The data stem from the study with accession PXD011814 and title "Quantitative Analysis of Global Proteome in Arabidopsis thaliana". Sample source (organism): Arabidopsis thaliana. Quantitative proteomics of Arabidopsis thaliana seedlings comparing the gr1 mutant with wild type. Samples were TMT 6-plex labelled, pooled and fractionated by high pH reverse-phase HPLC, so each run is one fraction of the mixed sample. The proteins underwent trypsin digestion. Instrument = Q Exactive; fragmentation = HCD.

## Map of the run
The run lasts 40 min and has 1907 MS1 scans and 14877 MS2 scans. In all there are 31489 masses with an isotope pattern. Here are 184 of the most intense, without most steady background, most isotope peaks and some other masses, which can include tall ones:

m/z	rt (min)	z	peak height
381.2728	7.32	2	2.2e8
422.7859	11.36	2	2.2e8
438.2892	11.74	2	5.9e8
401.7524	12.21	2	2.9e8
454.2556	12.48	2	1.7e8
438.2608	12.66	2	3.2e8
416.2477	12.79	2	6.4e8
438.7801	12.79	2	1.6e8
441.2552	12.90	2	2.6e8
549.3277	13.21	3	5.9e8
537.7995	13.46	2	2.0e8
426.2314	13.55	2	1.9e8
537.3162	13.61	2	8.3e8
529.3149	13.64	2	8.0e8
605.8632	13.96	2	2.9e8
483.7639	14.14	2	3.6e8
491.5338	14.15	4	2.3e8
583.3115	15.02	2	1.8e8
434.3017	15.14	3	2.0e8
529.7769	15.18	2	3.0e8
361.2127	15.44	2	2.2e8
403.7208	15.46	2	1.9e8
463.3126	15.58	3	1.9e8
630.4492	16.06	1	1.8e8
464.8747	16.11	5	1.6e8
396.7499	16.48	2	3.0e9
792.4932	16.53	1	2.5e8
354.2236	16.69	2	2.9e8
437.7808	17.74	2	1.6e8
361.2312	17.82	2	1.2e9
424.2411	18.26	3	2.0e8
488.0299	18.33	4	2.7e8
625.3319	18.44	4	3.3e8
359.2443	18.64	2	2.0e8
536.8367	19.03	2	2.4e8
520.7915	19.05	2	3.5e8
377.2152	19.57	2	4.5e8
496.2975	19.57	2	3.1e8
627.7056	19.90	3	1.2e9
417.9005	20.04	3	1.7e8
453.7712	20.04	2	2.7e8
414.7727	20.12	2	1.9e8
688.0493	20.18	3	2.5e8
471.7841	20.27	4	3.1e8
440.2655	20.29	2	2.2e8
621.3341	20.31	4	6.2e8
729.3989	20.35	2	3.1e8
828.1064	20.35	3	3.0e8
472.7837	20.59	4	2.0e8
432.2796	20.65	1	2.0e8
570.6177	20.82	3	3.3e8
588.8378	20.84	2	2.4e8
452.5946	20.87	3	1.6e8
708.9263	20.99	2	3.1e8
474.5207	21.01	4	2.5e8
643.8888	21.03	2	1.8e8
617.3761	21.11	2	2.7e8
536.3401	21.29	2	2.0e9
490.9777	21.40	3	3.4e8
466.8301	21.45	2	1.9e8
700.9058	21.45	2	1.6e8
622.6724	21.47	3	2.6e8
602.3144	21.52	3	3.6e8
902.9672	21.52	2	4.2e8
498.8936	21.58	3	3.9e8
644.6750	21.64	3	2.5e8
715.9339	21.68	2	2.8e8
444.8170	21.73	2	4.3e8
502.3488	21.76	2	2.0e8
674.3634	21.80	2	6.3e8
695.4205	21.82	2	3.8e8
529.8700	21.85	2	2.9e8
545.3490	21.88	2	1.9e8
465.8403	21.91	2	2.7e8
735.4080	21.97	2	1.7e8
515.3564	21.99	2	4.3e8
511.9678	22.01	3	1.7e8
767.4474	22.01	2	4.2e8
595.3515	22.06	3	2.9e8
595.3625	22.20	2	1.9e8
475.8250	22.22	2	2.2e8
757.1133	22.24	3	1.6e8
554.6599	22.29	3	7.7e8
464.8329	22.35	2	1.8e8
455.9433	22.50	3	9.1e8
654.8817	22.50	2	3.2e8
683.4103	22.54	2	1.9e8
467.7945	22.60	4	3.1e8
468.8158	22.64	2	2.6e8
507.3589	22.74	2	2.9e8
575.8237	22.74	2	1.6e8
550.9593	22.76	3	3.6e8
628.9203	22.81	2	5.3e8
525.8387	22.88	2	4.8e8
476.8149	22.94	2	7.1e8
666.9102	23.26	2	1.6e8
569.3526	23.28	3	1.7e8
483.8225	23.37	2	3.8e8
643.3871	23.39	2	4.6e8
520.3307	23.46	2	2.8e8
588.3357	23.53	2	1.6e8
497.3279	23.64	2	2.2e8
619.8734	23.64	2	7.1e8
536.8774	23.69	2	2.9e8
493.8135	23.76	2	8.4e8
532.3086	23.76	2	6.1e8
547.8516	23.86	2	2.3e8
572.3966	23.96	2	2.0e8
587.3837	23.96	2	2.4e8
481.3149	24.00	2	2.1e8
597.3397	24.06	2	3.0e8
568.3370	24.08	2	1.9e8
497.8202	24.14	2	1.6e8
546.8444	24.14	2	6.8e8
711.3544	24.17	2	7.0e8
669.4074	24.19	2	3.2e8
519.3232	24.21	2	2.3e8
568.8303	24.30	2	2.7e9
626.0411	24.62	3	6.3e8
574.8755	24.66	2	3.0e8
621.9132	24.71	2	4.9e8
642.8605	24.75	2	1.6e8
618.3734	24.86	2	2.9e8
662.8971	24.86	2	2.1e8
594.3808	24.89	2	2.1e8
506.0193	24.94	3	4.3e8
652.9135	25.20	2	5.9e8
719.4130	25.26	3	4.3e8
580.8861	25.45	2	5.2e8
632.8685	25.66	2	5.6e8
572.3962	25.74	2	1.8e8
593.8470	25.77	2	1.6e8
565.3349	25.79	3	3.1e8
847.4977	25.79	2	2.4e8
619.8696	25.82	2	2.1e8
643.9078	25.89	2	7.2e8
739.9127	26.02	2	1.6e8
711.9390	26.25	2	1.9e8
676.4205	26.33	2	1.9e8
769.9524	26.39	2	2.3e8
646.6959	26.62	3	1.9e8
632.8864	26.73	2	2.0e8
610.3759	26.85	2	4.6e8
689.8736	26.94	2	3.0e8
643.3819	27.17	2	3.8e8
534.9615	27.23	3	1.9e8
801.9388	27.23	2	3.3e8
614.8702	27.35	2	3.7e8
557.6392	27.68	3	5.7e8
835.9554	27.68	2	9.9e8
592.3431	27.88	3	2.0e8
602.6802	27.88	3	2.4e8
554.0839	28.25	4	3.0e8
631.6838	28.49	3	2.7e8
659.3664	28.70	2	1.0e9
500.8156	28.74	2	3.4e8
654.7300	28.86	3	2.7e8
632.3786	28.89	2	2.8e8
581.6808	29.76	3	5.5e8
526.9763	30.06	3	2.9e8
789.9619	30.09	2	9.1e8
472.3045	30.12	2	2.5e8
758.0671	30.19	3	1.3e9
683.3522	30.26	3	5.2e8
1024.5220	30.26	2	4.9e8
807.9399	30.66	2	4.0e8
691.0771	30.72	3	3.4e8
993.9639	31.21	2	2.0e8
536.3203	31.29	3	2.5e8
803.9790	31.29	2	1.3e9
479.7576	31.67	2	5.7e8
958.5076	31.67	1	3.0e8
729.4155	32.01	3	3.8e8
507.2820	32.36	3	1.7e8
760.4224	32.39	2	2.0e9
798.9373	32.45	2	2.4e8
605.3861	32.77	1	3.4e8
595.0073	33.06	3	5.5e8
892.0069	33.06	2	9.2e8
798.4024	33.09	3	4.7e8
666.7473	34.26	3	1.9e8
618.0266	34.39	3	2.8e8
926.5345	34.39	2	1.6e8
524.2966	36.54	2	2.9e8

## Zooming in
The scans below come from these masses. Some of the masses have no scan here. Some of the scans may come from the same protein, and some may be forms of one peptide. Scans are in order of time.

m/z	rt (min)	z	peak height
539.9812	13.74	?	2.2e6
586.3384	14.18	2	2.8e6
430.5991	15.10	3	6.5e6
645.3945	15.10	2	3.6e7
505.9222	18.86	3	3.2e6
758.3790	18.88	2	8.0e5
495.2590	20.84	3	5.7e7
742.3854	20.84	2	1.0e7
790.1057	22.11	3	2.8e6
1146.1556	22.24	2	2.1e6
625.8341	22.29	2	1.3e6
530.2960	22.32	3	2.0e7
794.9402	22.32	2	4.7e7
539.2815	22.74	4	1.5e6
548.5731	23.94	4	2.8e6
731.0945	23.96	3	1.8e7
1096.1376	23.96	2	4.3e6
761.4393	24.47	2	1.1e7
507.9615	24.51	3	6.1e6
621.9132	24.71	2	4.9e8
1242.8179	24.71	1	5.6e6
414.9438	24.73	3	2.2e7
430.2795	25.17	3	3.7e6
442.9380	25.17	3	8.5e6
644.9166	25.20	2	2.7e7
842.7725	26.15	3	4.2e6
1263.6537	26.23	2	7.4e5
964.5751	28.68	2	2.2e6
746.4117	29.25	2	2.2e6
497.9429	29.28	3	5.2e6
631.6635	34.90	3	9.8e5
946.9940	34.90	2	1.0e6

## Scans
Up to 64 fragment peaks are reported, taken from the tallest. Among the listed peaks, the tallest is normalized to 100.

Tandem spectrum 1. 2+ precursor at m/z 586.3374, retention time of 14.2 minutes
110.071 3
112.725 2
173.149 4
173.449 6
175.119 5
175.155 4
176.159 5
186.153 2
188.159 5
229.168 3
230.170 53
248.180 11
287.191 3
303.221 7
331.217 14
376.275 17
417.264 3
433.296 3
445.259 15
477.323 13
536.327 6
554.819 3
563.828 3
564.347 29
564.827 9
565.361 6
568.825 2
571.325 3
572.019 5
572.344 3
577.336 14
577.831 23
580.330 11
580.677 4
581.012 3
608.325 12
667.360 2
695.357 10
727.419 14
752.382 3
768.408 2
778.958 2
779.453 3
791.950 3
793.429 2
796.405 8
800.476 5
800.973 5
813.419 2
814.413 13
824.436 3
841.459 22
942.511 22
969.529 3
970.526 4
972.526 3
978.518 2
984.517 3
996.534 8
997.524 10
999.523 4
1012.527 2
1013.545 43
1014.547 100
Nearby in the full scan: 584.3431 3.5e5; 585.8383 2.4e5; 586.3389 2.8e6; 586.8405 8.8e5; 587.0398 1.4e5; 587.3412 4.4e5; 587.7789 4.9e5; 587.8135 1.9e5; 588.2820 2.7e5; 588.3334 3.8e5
Assignments: -
Putative peptide: no peptide assigned

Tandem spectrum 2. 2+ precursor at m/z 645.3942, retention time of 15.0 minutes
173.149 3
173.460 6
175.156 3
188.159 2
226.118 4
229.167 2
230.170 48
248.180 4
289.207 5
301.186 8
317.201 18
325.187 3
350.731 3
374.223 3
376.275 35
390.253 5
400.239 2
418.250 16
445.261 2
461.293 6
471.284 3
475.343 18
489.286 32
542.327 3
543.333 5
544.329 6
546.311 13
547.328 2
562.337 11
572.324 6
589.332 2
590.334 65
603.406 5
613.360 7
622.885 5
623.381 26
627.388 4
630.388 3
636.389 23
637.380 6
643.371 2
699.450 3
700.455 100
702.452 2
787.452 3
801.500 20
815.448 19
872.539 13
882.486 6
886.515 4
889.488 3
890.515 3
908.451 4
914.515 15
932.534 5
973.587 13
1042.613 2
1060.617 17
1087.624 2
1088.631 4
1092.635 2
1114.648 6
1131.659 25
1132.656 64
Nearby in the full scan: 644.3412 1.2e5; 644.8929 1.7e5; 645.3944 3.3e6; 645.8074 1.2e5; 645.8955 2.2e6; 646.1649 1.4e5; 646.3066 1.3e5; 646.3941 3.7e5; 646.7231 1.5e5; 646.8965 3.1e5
Assignments: y1 376.275, y2 475.343, y3 603.406, y4 700.455, y4++ 350.731, y5 801.500, y6 872.539, y7 973.587, b1 317.201, b2 418.250, b3 489.286, b4 590.334, b6 815.448, b7 914.515, b2-H2O 400.239, b4-H2O 572.324, a1 289.207, a2 390.253, a3 461.293, a4 562.337, a6 787.452, a7 886.515, parent-H2O++ 636.389, internal-PQ 226.118, internal-PQV 325.187, intact tag 230.170
Putative peptide: (+229.16)-STATPQVK(+229.16)
Certainty: 0.99

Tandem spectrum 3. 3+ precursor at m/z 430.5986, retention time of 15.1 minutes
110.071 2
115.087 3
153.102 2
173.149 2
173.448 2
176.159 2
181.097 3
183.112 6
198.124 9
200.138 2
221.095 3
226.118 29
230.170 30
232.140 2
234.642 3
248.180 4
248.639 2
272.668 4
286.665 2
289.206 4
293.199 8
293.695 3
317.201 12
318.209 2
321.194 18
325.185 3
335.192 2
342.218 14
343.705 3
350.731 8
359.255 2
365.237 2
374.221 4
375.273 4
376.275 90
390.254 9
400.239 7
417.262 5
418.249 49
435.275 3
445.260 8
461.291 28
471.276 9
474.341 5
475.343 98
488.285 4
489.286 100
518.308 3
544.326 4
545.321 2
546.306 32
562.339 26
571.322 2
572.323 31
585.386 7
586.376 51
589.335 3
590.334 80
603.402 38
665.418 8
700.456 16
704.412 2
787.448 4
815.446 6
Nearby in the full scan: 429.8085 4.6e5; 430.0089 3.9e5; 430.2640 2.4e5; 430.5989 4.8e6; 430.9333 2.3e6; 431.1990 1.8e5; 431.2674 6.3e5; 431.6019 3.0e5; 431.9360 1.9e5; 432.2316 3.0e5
The same neutral mass as scan 2, in a different charge state and at about the same time. The peaks in common include scan 2's b3, b4, b6, y1, y2, y3, y4 and y4++.
Assignments: y1 376.275, y2 475.343, y3 603.402, y4 700.456, y4++ 350.731, b1 317.201, b2 418.249, b3 489.286, b4 590.334, b6 815.446, y3-NH3 586.376, y3-NH3++ 293.695, y4-NH3++ 342.218, b2-H2O 400.239, b3-H2O 471.276, b4-H2O 572.323, a1 289.206, a2 390.254, a3 461.291, a4 562.339, a6 787.448, internal-PQ-CO 198.124, internal-PQ 226.118, internal-PQV 325.185, intact tag 230.170
Putative peptide: (+229.16)-STATPQVK(+229.16)
Certainty: 0.99

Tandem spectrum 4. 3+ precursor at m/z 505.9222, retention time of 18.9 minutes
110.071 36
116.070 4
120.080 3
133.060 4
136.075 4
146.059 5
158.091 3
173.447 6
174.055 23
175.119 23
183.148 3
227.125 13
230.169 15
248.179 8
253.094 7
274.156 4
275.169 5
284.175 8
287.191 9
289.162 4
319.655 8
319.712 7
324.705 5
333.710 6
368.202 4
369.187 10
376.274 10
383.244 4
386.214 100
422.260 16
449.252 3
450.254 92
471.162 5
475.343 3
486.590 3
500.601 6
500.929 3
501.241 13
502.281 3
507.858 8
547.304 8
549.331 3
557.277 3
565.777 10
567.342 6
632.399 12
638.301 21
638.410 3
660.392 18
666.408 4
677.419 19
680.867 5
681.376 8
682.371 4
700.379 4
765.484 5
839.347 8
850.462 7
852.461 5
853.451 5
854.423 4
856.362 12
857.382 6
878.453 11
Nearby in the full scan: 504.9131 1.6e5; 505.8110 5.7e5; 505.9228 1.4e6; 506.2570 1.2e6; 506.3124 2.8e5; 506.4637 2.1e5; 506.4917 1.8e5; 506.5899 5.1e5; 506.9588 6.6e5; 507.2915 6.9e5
Assignments: y1 175.119, y2 289.162, y3 386.214, y4 501.241, y5 638.301, y5++ 319.655, y6 856.362, b1 287.191, b2 450.254, b3 547.304, b4 660.392, b5 878.453, b7++ 565.777, y1-NH3 158.091, y3-H2O 368.202, y3-NH3 369.187, y6-NH3 839.347, a2 422.260, a4 632.399, a5 850.462, internal-HD 253.094, internal-W(+31.99)HD 471.162, imm H 110.071, imm Y 136.075, intact tag 230.169
Putative peptide: (+229.16)-GYPIW(+31.99)HDPNR
Certainty: 0.90

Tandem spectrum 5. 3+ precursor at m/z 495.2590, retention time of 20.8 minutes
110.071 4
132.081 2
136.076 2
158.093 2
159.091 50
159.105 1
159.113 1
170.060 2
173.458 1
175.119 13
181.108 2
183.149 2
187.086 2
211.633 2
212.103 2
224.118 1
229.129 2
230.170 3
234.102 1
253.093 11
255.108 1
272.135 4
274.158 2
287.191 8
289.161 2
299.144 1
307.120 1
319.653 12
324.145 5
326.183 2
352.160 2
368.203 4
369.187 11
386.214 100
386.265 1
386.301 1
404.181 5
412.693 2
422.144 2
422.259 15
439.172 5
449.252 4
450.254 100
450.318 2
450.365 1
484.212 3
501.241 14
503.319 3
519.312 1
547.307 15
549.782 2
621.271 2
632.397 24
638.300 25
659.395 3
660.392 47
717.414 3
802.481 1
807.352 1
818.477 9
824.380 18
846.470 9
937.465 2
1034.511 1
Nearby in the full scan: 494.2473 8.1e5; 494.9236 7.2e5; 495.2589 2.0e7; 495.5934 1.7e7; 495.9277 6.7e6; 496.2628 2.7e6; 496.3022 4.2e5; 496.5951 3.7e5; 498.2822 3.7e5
Compared with scan 4, the neutral mass is about 31.99 Da lighter. Recurring here: that scan's b3, b4, y1, y2, y3, y4, y5 and y5++. Moved by the same mass, divided by the ion's charge: that scan's b5 to 846.470, b7++ to 549.782, y6 to 824.380.
Assignments: y1 175.119, y2 289.161, y3 386.214, y4 501.241, y5 638.300, y5++ 319.653, y6 824.380, y6++ 412.693, y7 937.465, y8 1034.511, b1 287.191, b2 450.254, b3 547.307, b4 660.392, b5 846.470, b7++ 549.782, y1-NH3 158.093, y2-NH3 272.135, y3-H2O 368.203, y3-NH3 369.187, y4-NH3 484.212, y5-NH3 621.271, y6-NH3 807.352, y6-NH3++ 404.181, a2 422.259, a3 519.312, a4 632.397, a5 818.477, internal-PN 212.103, internal-HD 253.093, internal-WH 324.145, internal-WHD 439.172, imm H 110.071, imm Y 136.076, imm W 159.091, intact tag 230.170
Putative peptide: (+229.16)-GYPIWHDPNR
Certainty: 0.99

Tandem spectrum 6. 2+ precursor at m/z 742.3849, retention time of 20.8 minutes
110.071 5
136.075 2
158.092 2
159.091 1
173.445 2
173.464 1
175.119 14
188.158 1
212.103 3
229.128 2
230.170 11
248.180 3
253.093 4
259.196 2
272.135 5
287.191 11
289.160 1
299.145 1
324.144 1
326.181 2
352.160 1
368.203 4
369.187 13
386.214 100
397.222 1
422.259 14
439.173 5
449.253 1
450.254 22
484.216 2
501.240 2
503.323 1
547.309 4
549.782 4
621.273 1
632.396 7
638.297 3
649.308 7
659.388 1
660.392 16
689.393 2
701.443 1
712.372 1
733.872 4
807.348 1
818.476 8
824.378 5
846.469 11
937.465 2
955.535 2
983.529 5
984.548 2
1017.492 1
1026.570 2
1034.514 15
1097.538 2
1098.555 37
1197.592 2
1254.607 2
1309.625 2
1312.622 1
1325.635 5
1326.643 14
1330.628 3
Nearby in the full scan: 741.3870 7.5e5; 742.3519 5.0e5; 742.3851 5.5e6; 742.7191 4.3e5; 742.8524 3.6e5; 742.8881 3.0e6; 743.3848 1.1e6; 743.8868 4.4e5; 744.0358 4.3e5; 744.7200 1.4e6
The same neutral mass as scan 5, in a different charge state and at about the same time. The peaks in common include that scan's y1, y2, y3, y4, y5, y6, y7 and y8.
Assignments: y1 175.119, y2 289.160, y3 386.214, y4 501.240, y5 638.297, y6 824.378, y7 937.465, y8 1034.514, b1 287.191, b2 450.254, b3 547.309, b4 660.392, b5 846.469, b6 983.529, b7 1098.555, b7++ 549.782, y1-NH3 158.092, y2-NH3 272.135, y3-H2O 368.203, y3-NH3 369.187, y4-NH3 484.216, y5-NH3 621.273, y6-NH3 807.348, y8-NH3 1017.492, a1 259.196, a2 422.259, a4 632.396, a5 818.476, a6 955.535, parent-NH3++ 733.872, internal-PN 212.103, internal-HD 253.093, internal-WH 324.144, internal-PIW 397.222, internal-WHD 439.173, internal-PIWHD 649.308, imm H 110.071, imm Y 136.075, imm W 159.091, intact tag 230.170
Putative peptide: (+229.16)-GYPIWHDPNR
Certainty: 0.99

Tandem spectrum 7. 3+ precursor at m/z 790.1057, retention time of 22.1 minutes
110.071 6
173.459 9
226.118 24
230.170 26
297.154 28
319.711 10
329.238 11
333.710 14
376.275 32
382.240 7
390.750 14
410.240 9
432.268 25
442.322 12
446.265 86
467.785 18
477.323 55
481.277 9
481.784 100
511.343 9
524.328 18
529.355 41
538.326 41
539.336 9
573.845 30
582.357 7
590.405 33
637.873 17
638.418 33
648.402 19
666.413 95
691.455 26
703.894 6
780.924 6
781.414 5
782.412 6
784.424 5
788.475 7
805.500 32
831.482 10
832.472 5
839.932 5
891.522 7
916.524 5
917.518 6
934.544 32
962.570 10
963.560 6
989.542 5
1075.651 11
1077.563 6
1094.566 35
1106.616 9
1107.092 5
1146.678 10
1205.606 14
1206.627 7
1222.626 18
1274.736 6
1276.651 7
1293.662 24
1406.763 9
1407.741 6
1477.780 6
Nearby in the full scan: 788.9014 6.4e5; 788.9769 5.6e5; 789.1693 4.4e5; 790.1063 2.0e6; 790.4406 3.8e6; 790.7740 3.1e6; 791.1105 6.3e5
Assignments: y1 376.275, y2 477.323, y3 590.405, y4 691.455, y5 805.500, y6 934.544, y7 1094.566, y8 1222.626, y9 1293.662, y10 1406.763, y11 1477.780, b1 329.238, b2 442.322, b3 529.355, b4 666.413, b4++ 333.710, b5++ 382.240, b6 891.522, b6++ 446.265, b7 962.570, b7++ 481.784, b8 1075.651, b8++ 538.326, b9 1146.678, b9++ 573.845, b10 1274.736, b10++ 637.873, b12++ 782.412, y5-NH3 788.475, y6-H2O 916.524, y6-NH3 917.518, y8-NH3 1205.606, y9-NH3 1276.651, b3-H2O 511.343, b4-H2O 648.402, a4 638.418, parent-NH3+++ 784.424, internal-PQ 226.118, internal-PQA 297.154, internal-PQAL 410.240, internal-PQALA 481.277, imm H 110.071, intact tag 230.170
Putative peptide: (+229.16)-VLSHPQALAQC(+57.02)ENTLTK(+229.16)
Certainty: 0.99

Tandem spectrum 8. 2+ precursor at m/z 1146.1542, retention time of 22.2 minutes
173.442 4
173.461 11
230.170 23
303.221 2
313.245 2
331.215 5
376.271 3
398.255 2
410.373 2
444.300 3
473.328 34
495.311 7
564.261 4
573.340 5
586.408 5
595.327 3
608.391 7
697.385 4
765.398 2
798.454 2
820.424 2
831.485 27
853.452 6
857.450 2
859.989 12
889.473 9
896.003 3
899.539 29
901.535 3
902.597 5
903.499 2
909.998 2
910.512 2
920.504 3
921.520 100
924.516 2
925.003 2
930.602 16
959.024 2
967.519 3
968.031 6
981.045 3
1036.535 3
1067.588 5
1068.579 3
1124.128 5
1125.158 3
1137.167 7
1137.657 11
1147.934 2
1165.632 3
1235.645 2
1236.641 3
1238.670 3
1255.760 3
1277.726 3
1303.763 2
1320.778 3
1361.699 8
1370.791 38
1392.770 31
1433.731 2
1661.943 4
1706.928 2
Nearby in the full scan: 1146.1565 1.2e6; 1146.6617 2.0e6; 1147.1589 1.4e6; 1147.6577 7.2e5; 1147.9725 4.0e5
Assignments: -
Putative peptide: no confident match

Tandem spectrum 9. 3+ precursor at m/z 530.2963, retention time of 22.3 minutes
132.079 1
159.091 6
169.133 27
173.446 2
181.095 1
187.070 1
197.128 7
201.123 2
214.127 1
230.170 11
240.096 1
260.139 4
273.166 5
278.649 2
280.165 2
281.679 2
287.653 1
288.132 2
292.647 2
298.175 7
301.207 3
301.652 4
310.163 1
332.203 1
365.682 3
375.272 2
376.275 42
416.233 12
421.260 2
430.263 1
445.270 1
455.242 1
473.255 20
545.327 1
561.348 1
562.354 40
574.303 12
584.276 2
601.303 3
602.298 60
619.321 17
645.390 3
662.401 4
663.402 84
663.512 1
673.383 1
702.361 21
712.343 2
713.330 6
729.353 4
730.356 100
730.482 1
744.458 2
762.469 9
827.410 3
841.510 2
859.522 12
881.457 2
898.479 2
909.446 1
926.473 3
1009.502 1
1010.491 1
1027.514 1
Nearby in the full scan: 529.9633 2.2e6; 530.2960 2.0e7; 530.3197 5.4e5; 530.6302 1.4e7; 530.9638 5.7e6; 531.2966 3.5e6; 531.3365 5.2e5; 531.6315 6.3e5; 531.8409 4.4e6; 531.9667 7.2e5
Assignments: y1 376.275, y2 562.354, y2++ 281.679, y3 663.402, y3++ 332.203, y4 762.469, y5 859.522, y5++ 430.263, b1 301.207, b2 416.233, b3 473.255, b4 602.298, b5 730.356, b6 827.410, b7 926.473, b8 1027.514, y2-NH3 545.327, y2-NH3++ 273.166, y3-H2O 645.390, y4-H2O 744.458, y5-H2O 841.510, y5-H2O++ 421.260, b3-H2O 455.242, b5-H2O 712.343, b5-NH3 713.330, b7-NH3 909.446, b8-NH3 1010.491, a4 574.303, a5 702.361, a7 898.479, internal-PV-CO 169.133, internal-GE 187.070, internal-PV 197.128, internal-VT 201.123, internal-TW-CO 260.139, internal-PVT-H2O 280.165, internal-TW 288.132, internal-PVT 298.175, imm W 159.091, intact tag 230.170
Putative peptide: (+229.16)-AN(+0.98)GEQPVTWK(+229.16)
Certainty: 0.99

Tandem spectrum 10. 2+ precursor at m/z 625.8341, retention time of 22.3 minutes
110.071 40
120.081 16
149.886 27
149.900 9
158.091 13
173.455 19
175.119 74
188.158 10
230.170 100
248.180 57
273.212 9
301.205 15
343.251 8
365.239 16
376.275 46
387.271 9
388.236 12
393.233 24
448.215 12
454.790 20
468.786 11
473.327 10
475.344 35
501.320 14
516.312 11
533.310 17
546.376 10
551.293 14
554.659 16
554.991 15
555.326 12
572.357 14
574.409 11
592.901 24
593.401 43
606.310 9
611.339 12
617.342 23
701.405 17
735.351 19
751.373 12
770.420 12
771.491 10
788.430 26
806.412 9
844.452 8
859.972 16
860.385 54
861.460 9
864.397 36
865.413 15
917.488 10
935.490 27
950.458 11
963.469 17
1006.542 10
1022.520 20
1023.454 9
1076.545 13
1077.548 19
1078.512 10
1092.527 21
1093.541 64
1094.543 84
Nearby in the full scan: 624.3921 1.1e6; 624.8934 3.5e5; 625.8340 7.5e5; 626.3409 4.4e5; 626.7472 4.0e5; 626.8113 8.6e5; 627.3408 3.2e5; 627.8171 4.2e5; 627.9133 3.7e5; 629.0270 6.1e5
Assignments: y1 175.119, y3 387.271, y4 516.312, y8 950.458, b1 301.205, b2 388.236, b4 606.310, b5 735.351, b6 864.397, b7 963.469, b8 1076.545, y1-NH3 158.091, a1 273.212, intact tag 230.170
Putative peptide: (+229.16)-ASSMEEVLR
Certainty: 0.99
Probably mixed in: (+229.16)-SALAESFAAR, charge 2, m/z 626.35; its peaks: b3 501.320, y5 551.293, b4 572.357, b5 701.405, y7 751.373, b6 788.430, y9 935.490, b8 1006.542

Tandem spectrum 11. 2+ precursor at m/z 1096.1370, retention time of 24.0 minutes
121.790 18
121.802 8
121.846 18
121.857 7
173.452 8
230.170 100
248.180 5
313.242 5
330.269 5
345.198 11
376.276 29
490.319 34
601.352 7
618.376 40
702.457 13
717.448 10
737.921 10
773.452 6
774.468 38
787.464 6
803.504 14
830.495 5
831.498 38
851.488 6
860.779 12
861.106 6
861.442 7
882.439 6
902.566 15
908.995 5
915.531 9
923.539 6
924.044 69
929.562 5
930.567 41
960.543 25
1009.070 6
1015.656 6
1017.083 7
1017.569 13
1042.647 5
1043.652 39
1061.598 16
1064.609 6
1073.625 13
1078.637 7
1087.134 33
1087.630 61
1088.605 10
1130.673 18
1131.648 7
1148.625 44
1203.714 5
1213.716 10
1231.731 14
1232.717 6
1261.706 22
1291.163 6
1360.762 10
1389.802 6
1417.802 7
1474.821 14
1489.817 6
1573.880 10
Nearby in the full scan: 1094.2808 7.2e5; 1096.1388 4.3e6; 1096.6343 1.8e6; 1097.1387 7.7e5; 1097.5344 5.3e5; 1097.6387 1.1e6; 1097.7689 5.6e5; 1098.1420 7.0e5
Assignments: y1 376.276, y2 490.319, y3 618.376, y4 717.448, y5 774.468, y6 960.543, y7 1061.598, y8 1148.625, y9 1261.706, y10 1360.762, y11 1489.817, y12++ 924.044, b1 345.198, b2 702.457, b3 831.498, b4 930.567, b5 1043.652, b6 1130.673, b7 1231.731, b8 1417.802, b9 1474.821, b9++ 737.921, b10 1573.880, b10++ 787.464, b11++ 851.488, y3-NH3 601.352, y12-NH3++ 915.531, b7-H2O 1213.716, a3 803.504, a4 902.566, a5 1015.656, parent-H2O++ 1087.134, parent-NH3++ 1087.630, intact tag 230.170
Putative peptide: (+229.16)-DK(+229.16)EVISTWGVQNK(+229.16)
Certainty: 0.99

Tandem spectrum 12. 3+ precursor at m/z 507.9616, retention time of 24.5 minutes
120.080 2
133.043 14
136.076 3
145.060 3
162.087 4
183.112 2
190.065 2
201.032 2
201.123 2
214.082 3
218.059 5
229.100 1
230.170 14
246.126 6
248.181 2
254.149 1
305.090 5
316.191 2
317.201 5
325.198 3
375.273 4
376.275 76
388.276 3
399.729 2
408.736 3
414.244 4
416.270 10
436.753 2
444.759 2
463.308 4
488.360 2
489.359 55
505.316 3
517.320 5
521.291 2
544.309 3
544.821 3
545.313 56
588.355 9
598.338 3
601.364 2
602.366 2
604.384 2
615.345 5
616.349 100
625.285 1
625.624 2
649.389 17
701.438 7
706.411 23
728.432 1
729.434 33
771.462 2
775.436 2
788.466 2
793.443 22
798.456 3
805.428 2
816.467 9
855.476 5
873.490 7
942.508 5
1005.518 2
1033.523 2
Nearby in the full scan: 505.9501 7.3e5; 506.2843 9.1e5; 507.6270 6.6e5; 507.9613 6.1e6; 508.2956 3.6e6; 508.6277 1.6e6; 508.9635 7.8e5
Assignments: y1 376.275, y2 489.359, y3 649.389, y3++ 325.198, y4 706.411, y5 793.443, b1 317.201, b2 416.270, b3 545.313, b4 616.349, b5 729.434, b6 816.467, b7 873.490, b8 1033.523, y5-H2O 775.436, y6-H2O++ 444.759, b4-H2O 598.338, b6-H2O 798.456, b7-H2O 855.476, a2 388.276, a3 517.320, a4 588.355, a5 701.438, a6 788.466, a8 1005.518, internal-SG 145.060, internal-LS-H2O 183.112, internal-GC(+57.02)-CO 190.065, internal-LS 201.123, internal-GC(+57.02) 218.059, internal-SGC(+57.02) 305.090, imm C(cam) 133.043, intact tag 230.170
Putative peptide: (+229.16)-SVEALSGC(+57.02)LK(+229.16)
Certainty: 0.99

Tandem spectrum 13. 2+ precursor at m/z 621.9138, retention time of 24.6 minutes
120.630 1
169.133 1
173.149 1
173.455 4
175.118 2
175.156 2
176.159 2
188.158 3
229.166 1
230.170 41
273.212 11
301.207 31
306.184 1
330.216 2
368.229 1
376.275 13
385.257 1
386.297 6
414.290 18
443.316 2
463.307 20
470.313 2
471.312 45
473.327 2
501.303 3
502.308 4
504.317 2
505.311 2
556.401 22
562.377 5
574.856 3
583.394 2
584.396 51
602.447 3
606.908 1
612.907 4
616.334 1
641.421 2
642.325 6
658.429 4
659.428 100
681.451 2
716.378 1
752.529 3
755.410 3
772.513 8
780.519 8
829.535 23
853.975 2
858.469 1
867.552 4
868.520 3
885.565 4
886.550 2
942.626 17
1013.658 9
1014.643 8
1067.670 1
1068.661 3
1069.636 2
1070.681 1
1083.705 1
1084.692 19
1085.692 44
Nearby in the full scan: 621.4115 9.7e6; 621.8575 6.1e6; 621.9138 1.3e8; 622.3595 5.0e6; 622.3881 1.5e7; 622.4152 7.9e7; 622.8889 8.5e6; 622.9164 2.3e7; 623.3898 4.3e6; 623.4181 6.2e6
Assignments: y1 376.275, y2 463.307, y3 562.377, y4 659.428, y4++ 330.216, y5 772.513, y6 829.535, y7 942.626, b1 301.207, b2 414.290, b3 471.312, b4 584.396, b5 681.451, b6 780.519, b7 867.552, y4-H2O 641.421, a1 273.212, a2 386.297, a3 443.316, a4 556.401, parent-H2O++ 612.907, intact tag 230.170
Putative peptide: (+229.16)-ALGLPVSK(+229.16)
Certainty: 0.99

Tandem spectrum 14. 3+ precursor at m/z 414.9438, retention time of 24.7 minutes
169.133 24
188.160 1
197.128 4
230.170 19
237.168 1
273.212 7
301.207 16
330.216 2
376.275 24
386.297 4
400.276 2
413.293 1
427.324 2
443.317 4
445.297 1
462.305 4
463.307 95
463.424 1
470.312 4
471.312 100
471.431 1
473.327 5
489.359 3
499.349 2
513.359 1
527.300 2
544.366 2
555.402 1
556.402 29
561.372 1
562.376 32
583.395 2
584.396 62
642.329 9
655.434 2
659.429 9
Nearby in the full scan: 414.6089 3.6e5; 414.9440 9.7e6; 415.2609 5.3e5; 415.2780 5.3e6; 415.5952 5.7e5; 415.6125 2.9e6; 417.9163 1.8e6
The same neutral mass as scan 13, at another charge and at about the same time. Recurring here: scan 13's b1, b3, b4, y1, y2, y3, y4 and y4++.
Assignments: y1 376.275, y2 463.307, y3 562.376, y4 659.429, y4++ 330.216, b1 301.207, b3 471.312, b4 584.396, y2-H2O 445.297, y3-H2O 544.366, a1 273.212, a2 386.297, a3 443.317, a4 556.402, internal-PV-CO 169.133, internal-PV 197.128, intact tag 230.170
Putative peptide: (+229.16)-ALGLPVSK(+229.16)
Certainty: 0.99

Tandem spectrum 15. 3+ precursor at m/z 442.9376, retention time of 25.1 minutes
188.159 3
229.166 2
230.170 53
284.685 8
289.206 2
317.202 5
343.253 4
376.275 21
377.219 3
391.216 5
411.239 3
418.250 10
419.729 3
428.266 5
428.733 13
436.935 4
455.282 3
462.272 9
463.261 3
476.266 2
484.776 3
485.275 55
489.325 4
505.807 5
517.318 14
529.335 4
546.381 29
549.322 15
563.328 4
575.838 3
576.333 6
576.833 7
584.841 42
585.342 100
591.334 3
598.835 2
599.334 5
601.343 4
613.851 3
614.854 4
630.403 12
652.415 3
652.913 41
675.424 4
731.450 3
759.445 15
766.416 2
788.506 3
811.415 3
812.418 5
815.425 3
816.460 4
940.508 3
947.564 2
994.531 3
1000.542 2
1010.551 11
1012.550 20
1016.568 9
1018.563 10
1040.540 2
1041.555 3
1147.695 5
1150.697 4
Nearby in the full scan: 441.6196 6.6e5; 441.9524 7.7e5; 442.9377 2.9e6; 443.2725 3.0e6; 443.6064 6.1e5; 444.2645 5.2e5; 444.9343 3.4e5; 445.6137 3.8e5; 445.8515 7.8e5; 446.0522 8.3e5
Assignments: -
Putative peptide: unknown

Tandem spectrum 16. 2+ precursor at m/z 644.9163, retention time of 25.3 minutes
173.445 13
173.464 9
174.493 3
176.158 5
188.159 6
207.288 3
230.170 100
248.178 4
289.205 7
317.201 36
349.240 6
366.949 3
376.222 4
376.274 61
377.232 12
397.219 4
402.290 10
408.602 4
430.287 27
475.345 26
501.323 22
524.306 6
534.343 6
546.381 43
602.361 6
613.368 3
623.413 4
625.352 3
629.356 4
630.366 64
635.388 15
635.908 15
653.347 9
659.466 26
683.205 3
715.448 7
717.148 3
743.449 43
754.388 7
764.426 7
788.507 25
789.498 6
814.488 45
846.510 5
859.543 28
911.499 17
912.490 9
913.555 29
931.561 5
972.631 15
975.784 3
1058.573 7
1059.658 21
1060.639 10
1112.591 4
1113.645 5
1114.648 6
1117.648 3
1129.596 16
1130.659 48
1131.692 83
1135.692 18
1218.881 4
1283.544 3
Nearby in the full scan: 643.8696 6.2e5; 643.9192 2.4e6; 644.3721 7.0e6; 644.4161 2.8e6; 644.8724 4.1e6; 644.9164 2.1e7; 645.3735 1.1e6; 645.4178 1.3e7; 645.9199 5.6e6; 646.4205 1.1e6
Assignments: y1 376.274, y2 475.345, y3 546.381, y4 659.466, y5 788.507, y6 859.543, y7 972.631, b1 317.201, b2 430.287, b3 501.323, b4 630.366, b5 743.449, b6 814.488, b7 913.555, a1 289.205, a2 402.290, parent-H2O++ 635.908, intact tag 230.170
Putative peptide: (+229.16)-SLAEIAVK(+229.16)
Certainty: 0.99
Probably mixed in: (+229.16)-FFETSAK(+229.16), charge 2, m/z 644.37; its peaks: b2 524.306, y3 534.343, y4 635.388, b3 653.347, y6 911.499

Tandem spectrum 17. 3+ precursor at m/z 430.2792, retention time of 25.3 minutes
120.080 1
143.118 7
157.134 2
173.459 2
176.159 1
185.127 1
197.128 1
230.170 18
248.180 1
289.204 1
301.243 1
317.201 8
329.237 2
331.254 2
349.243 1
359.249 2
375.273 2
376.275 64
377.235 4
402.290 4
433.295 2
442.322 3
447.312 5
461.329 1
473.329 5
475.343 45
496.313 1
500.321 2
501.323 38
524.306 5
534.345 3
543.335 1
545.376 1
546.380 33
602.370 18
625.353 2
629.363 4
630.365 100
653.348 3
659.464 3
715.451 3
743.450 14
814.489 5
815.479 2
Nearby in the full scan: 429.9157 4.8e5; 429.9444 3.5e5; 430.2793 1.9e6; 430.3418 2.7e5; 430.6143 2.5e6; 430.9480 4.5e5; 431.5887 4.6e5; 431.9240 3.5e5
Same neutral mass as scan 16, at another charge and at about the same time. Shared peaks include scan 16's b3, b4, b5, b6, y1, y2, y3 and y4.
Assignments: y1 376.275, y2 475.343, y3 546.380, y4 659.464, b1 317.201, b3 501.323, b4 630.365, b5 743.450, b6 814.489, y1-NH3 359.249, a1 289.204, a2 402.290, a3 473.329, a4 602.370, a5 715.451, internal-LA-CO 157.134, internal-LA 185.127, intact tag 230.170
Putative peptide: (+229.16)-SLAEIAVK(+229.16)
Certainty: 0.99

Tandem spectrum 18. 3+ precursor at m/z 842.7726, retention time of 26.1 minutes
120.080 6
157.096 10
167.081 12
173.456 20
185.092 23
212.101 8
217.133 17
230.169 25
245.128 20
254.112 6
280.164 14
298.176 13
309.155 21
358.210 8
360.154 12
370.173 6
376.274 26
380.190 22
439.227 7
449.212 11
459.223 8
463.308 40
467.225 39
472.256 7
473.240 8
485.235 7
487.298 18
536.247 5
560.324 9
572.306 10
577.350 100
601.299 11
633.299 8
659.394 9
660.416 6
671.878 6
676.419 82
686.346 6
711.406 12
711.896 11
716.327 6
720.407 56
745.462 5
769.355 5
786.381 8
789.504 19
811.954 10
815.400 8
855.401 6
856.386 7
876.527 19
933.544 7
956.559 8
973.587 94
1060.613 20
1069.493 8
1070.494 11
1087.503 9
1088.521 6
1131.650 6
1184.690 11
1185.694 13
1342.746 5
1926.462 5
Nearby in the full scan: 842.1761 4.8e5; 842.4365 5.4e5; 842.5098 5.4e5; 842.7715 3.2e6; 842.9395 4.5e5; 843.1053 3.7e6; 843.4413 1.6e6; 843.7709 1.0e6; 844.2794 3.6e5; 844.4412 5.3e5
Assignments: y1 376.274, y2 463.308, y3 577.350, y4 676.419, y5 789.504, y6 876.527, y7 973.587, y7++ 487.298, y8 1060.613, y9 1131.650, y11 1342.746, y11++ 671.878, y12++ 720.407, b4 459.223, b5 572.306, b6 686.346, b7 815.400, b10 1087.503, y3-NH3 560.324, y4-NH3 659.394, y7-NH3 956.559, y12-H2O++ 711.406, y12-NH3++ 711.896, b10-H2O 1069.493, b10-NH3 1070.494, internal-SP-CO 157.096, internal-SP-H2O 167.081, internal-SP 185.092, internal-PN 212.101, internal-PF-CO 217.133, internal-PF 245.128, internal-PSI-H2O 280.164, internal-PSI 298.176, internal-PPN 309.155, internal-PFL 358.210, internal-DPF 360.154, internal-NASP 370.173, internal-PPNA 380.190, internal-PPNAS 467.225, internal-PFLN 472.256, internal-DPFL 473.240, internal-PFLNE 601.299, imm F 120.080, intact tag 230.169
Putative peptide: VDPFLNENASPPNASPSIVNSK(+229.16)
Certainty: 0.99

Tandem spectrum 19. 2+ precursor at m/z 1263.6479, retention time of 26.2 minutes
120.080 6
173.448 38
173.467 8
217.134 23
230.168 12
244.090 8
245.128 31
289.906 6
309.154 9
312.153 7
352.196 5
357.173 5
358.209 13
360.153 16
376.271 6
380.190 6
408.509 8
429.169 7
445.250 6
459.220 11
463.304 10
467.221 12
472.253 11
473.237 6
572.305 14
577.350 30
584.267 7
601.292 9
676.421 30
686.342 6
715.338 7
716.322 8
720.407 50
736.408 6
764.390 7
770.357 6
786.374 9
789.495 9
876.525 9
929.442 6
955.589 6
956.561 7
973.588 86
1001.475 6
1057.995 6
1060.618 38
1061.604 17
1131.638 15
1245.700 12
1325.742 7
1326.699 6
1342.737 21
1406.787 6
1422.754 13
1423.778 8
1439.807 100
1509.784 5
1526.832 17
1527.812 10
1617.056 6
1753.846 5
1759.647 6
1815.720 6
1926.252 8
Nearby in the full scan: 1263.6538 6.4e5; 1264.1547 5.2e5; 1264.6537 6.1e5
The same neutral mass as scan 18, at another charge and at about the same time. Recurring here: scan 18's y4, y5, y6, y7, y8, y9, y11 and y12++.
Assignments: y1 376.271, y2 463.304, y3 577.350, y4 676.421, y5 789.495, y6 876.525, y7 973.588, y8 1060.618, y9 1131.638, y10 1245.700, y11 1342.737, y12 1439.807, y12++ 720.407, y13 1526.832, b3 312.153, b4 459.220, b5 572.305, b6 686.342, b8 929.442, y7-H2O 955.589, y7-NH3 956.561, y11-NH3 1325.742, y12-NH3 1422.754, y13-NH3 1509.784, internal-PF-CO 217.134, internal-NE 244.090, internal-PF 245.128, internal-PPN 309.154, internal-LNE 357.173, internal-PFL 358.209, internal-DPF 360.153, internal-PPNA 380.190, internal-NENA 429.169, internal-PPNAS 467.221, internal-PFLN 472.253, internal-DPFL 473.237, internal-PFLNE 601.292, internal-PFLNEN 715.338, imm F 120.080, intact tag 230.168
Putative peptide: VDPFLNENASPPNASPSIVNSK(+229.16)
Certainty: 0.90

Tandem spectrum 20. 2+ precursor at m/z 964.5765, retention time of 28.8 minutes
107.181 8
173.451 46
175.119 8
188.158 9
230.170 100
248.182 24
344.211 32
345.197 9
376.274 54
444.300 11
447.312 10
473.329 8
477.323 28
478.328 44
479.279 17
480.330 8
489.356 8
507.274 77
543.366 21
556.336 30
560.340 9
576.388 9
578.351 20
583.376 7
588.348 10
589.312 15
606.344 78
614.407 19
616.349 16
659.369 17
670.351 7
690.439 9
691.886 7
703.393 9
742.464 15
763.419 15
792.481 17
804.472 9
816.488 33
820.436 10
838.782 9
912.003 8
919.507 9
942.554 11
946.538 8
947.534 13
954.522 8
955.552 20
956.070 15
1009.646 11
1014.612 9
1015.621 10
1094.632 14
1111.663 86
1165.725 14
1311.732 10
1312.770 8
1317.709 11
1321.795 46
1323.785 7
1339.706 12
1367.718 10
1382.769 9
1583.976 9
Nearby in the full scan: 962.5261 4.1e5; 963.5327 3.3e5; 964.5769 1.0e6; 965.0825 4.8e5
Assignments: y1 376.274, y2 489.356, y3 576.388, y4 690.439, y5 804.472, y7 1014.612, y8 1111.663, y8++ 556.336, y10 1321.795, y12++ 792.481, b1 344.211, b2 507.274, b3 606.344, b4 703.393, b5 816.488, y8-NH3 1094.632, b3-NH3 589.312, a2 479.279, a3 578.351, parent-NH3++ 955.552, intact tag 230.170, y7 isotope 1015.621
Putative peptide: (+229.16)-NYVPLPPINNSIK(+229.16) at M+1
Certainty: 0.99

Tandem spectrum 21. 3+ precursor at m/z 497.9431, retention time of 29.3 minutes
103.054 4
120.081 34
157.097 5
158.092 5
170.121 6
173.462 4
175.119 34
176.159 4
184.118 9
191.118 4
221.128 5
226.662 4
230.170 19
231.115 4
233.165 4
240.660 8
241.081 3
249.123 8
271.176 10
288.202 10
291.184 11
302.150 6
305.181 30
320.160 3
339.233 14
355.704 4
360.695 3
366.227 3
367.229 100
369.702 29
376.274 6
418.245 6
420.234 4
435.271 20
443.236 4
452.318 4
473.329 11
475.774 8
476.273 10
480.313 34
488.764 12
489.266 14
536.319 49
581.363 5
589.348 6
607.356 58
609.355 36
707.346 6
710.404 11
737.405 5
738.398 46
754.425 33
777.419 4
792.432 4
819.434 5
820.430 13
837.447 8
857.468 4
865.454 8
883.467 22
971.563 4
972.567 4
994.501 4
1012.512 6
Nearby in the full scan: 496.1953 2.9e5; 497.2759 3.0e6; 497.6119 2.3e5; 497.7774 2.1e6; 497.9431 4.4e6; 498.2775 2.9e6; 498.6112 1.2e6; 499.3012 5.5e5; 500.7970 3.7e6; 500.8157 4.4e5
Assignments: y1 175.119, y2 288.202, y3 435.271, y4 536.319, y5 607.356, y6 754.425, y7 883.467, y8 1012.512, b1 367.229, b1++ 184.118, b2 480.313, b2++ 240.660, b3 609.355, b3++ 305.181, b4 738.398, b4++ 369.702, b5++ 443.236, y1-NH3 158.092, y2-NH3 271.176, y3-NH3 418.245, y5-H2O 589.348, y7-H2O 865.454, y8-H2O 994.501, b4-H2O++ 360.695, a1 339.233, a2 452.318, a3 581.363, a4 710.404, internal-TF-CO 221.128, internal-TF 249.123, internal-FAT-H2O 302.150, internal-FAT 320.160, imm F 120.081, intact tag 230.170
Putative peptide: (+229.16)-HLEEFATFLR
Certainty: 0.99

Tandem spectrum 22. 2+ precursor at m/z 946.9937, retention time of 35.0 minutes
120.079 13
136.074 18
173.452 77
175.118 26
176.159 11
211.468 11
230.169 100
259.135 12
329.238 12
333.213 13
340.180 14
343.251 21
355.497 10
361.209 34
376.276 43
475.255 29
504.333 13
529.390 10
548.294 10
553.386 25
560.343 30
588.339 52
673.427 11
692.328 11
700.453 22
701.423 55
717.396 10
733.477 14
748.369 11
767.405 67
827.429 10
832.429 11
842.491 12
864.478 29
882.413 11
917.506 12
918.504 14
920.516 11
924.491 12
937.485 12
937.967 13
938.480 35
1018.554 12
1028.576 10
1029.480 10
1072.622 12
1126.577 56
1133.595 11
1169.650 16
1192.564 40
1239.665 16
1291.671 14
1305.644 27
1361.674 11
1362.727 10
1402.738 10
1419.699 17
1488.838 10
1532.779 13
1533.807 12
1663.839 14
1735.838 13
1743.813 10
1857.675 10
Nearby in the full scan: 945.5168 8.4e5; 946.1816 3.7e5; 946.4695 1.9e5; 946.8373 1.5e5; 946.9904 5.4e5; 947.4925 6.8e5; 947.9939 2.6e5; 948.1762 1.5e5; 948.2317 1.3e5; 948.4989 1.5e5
Assignments: y1 175.118, y6 767.405, y9 1192.564, y10 1305.644, y12 1532.779, b1 361.209, b2 475.255, b3 588.339, b4 701.423, b5 864.478, b7 1126.577, b8 1239.665, b9 1402.738, y2-NH3 259.135, a1 333.213, a3 560.343, a4 673.427, parent-NH3++ 938.480, imm F 120.079, imm Y 136.074, intact tag 230.169
Putative peptide: (+229.16)-MNLIYFDLYQSTR
Certainty: 0.99

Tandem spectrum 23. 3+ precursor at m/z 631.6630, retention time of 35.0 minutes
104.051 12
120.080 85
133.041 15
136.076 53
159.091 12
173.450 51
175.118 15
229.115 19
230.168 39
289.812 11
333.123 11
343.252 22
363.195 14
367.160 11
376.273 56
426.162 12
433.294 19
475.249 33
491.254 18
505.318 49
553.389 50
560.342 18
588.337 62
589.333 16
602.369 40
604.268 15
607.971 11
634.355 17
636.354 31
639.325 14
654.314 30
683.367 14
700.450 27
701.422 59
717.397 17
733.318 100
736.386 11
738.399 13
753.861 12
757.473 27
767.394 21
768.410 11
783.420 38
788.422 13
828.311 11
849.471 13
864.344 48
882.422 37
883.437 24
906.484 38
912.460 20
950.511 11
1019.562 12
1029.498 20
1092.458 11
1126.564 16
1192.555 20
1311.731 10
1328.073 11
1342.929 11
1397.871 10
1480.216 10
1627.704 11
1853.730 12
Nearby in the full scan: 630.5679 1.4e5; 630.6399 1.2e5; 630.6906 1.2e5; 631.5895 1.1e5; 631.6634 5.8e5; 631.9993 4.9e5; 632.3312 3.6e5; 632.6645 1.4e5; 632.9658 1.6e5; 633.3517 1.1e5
The same neutral mass as scan 22, at another charge and at about the same time. Recurring here: that scan's b2, b3, b4, b7, y1, y6 and y9.
Assignments: y1 175.118, y3 363.195, y4 491.254, y5 654.314, y6 767.394, y7 882.422, y8 1029.498, y9 1192.555, b2 475.249, b3 588.337, b4 701.422, b7 1126.564, a3 560.342, internal-YFD 426.162, imm M 104.051, imm F 120.080, imm Y 136.076, intact tag 230.168
Putative peptide: (+229.16)-MNLIYFDLYQSTR
Certainty: 0.99

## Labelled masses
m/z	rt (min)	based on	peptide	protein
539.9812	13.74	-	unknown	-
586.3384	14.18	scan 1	unknown	-
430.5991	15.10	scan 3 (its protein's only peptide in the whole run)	(+229.16)-STATPQVK(+229.16)	RIQ1 (rests on one peptide)
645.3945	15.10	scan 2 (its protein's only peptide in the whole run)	(+229.16)-STATPQVK(+229.16)	RIQ1 (rests on one peptide)
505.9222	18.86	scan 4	(+229.16)-GYPIW(+31.99)HDPNR	HPR
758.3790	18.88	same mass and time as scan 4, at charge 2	(+229.16)-GYPIW(+31.99)HDPNR	HPR
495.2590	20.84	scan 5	(+229.16)-GYPIWHDPNR	HPR
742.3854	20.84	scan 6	(+229.16)-GYPIWHDPNR	HPR
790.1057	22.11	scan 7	(+229.16)-VLSHPQALAQC(+57.02)ENTLTK(+229.16)	ADT2
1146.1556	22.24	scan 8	unknown	-
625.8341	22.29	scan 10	(+229.16)-ASSMEEVLR	HPR
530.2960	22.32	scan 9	(+229.16)-AN(+0.98)GEQPVTWK(+229.16)	HPR
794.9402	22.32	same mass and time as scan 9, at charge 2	(+229.16)-AN(+0.98)GEQPVTWK(+229.16)	HPR
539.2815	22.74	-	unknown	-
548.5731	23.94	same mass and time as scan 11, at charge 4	(+229.16)-DK(+229.16)EVISTWGVQNK(+229.16)	Pyruvate kinase (Q94KE3)
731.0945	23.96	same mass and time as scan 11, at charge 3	(+229.16)-DK(+229.16)EVISTWGVQNK(+229.16)	Pyruvate kinase (Q94KE3)
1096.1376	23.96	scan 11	(+229.16)-DK(+229.16)EVISTWGVQNK(+229.16)	Pyruvate kinase (Q94KE3)
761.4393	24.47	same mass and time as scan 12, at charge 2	(+229.16)-SVEALSGC(+57.02)LK(+229.16)	Pyruvate kinase (Q94KE3)
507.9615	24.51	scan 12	(+229.16)-SVEALSGC(+57.02)LK(+229.16)	Pyruvate kinase (Q94KE3)
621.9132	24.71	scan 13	(+229.16)-ALGLPVSK(+229.16)	HPR
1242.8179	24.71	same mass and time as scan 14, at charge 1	(+229.16)-ALGLPVSK(+229.16)	HPR
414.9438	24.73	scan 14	(+229.16)-ALGLPVSK(+229.16)	HPR
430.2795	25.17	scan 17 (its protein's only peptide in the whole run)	(+229.16)-SLAEIAVK(+229.16)	CCT5 (rests on one peptide)
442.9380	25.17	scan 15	unknown	-
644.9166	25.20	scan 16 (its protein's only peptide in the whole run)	(+229.16)-SLAEIAVK(+229.16)	CCT5 (rests on one peptide)
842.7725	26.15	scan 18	VDPFLNENASPPNASPSIVNSK(+229.16)	HPR
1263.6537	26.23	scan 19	VDPFLNENASPPNASPSIVNSK(+229.16)	HPR
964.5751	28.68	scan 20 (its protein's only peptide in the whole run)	(+229.16)-NYVPLPPINNSIK(+229.16) at M+1	VPS26A (rests on one peptide)
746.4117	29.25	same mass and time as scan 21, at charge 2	(+229.16)-HLEEFATFLR	ADT2
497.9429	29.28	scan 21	(+229.16)-HLEEFATFLR	ADT2
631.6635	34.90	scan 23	(+229.16)-MNLIYFDLYQSTR	HPR
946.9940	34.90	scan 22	(+229.16)-MNLIYFDLYQSTR	HPR

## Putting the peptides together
- Scans 4, 5, 6, 9, 10, 13, 14, 18, 19, 22 and 23: 6 peptides of Glycerate dehydrogenase HPR, peroxisomal (HPR, Q9C9W5). These scans cover residues 190-202, 216-225, 227-235 and 346-385 of its 386 residues.
- Scans 7 and 21: 2 peptides of Arogenate dehydratase/prephenate dehydratase 2, chloroplastic (ADT2, Q9SSE7). These scans cover residues 197-213 and 360-369 of its 381 residues.
- Scans 11 and 12: 2 peptides of Pyruvate kinase (At3g52990, Q94KE3). These scans cover residues 42-51 and 208-220 of its 527 residues.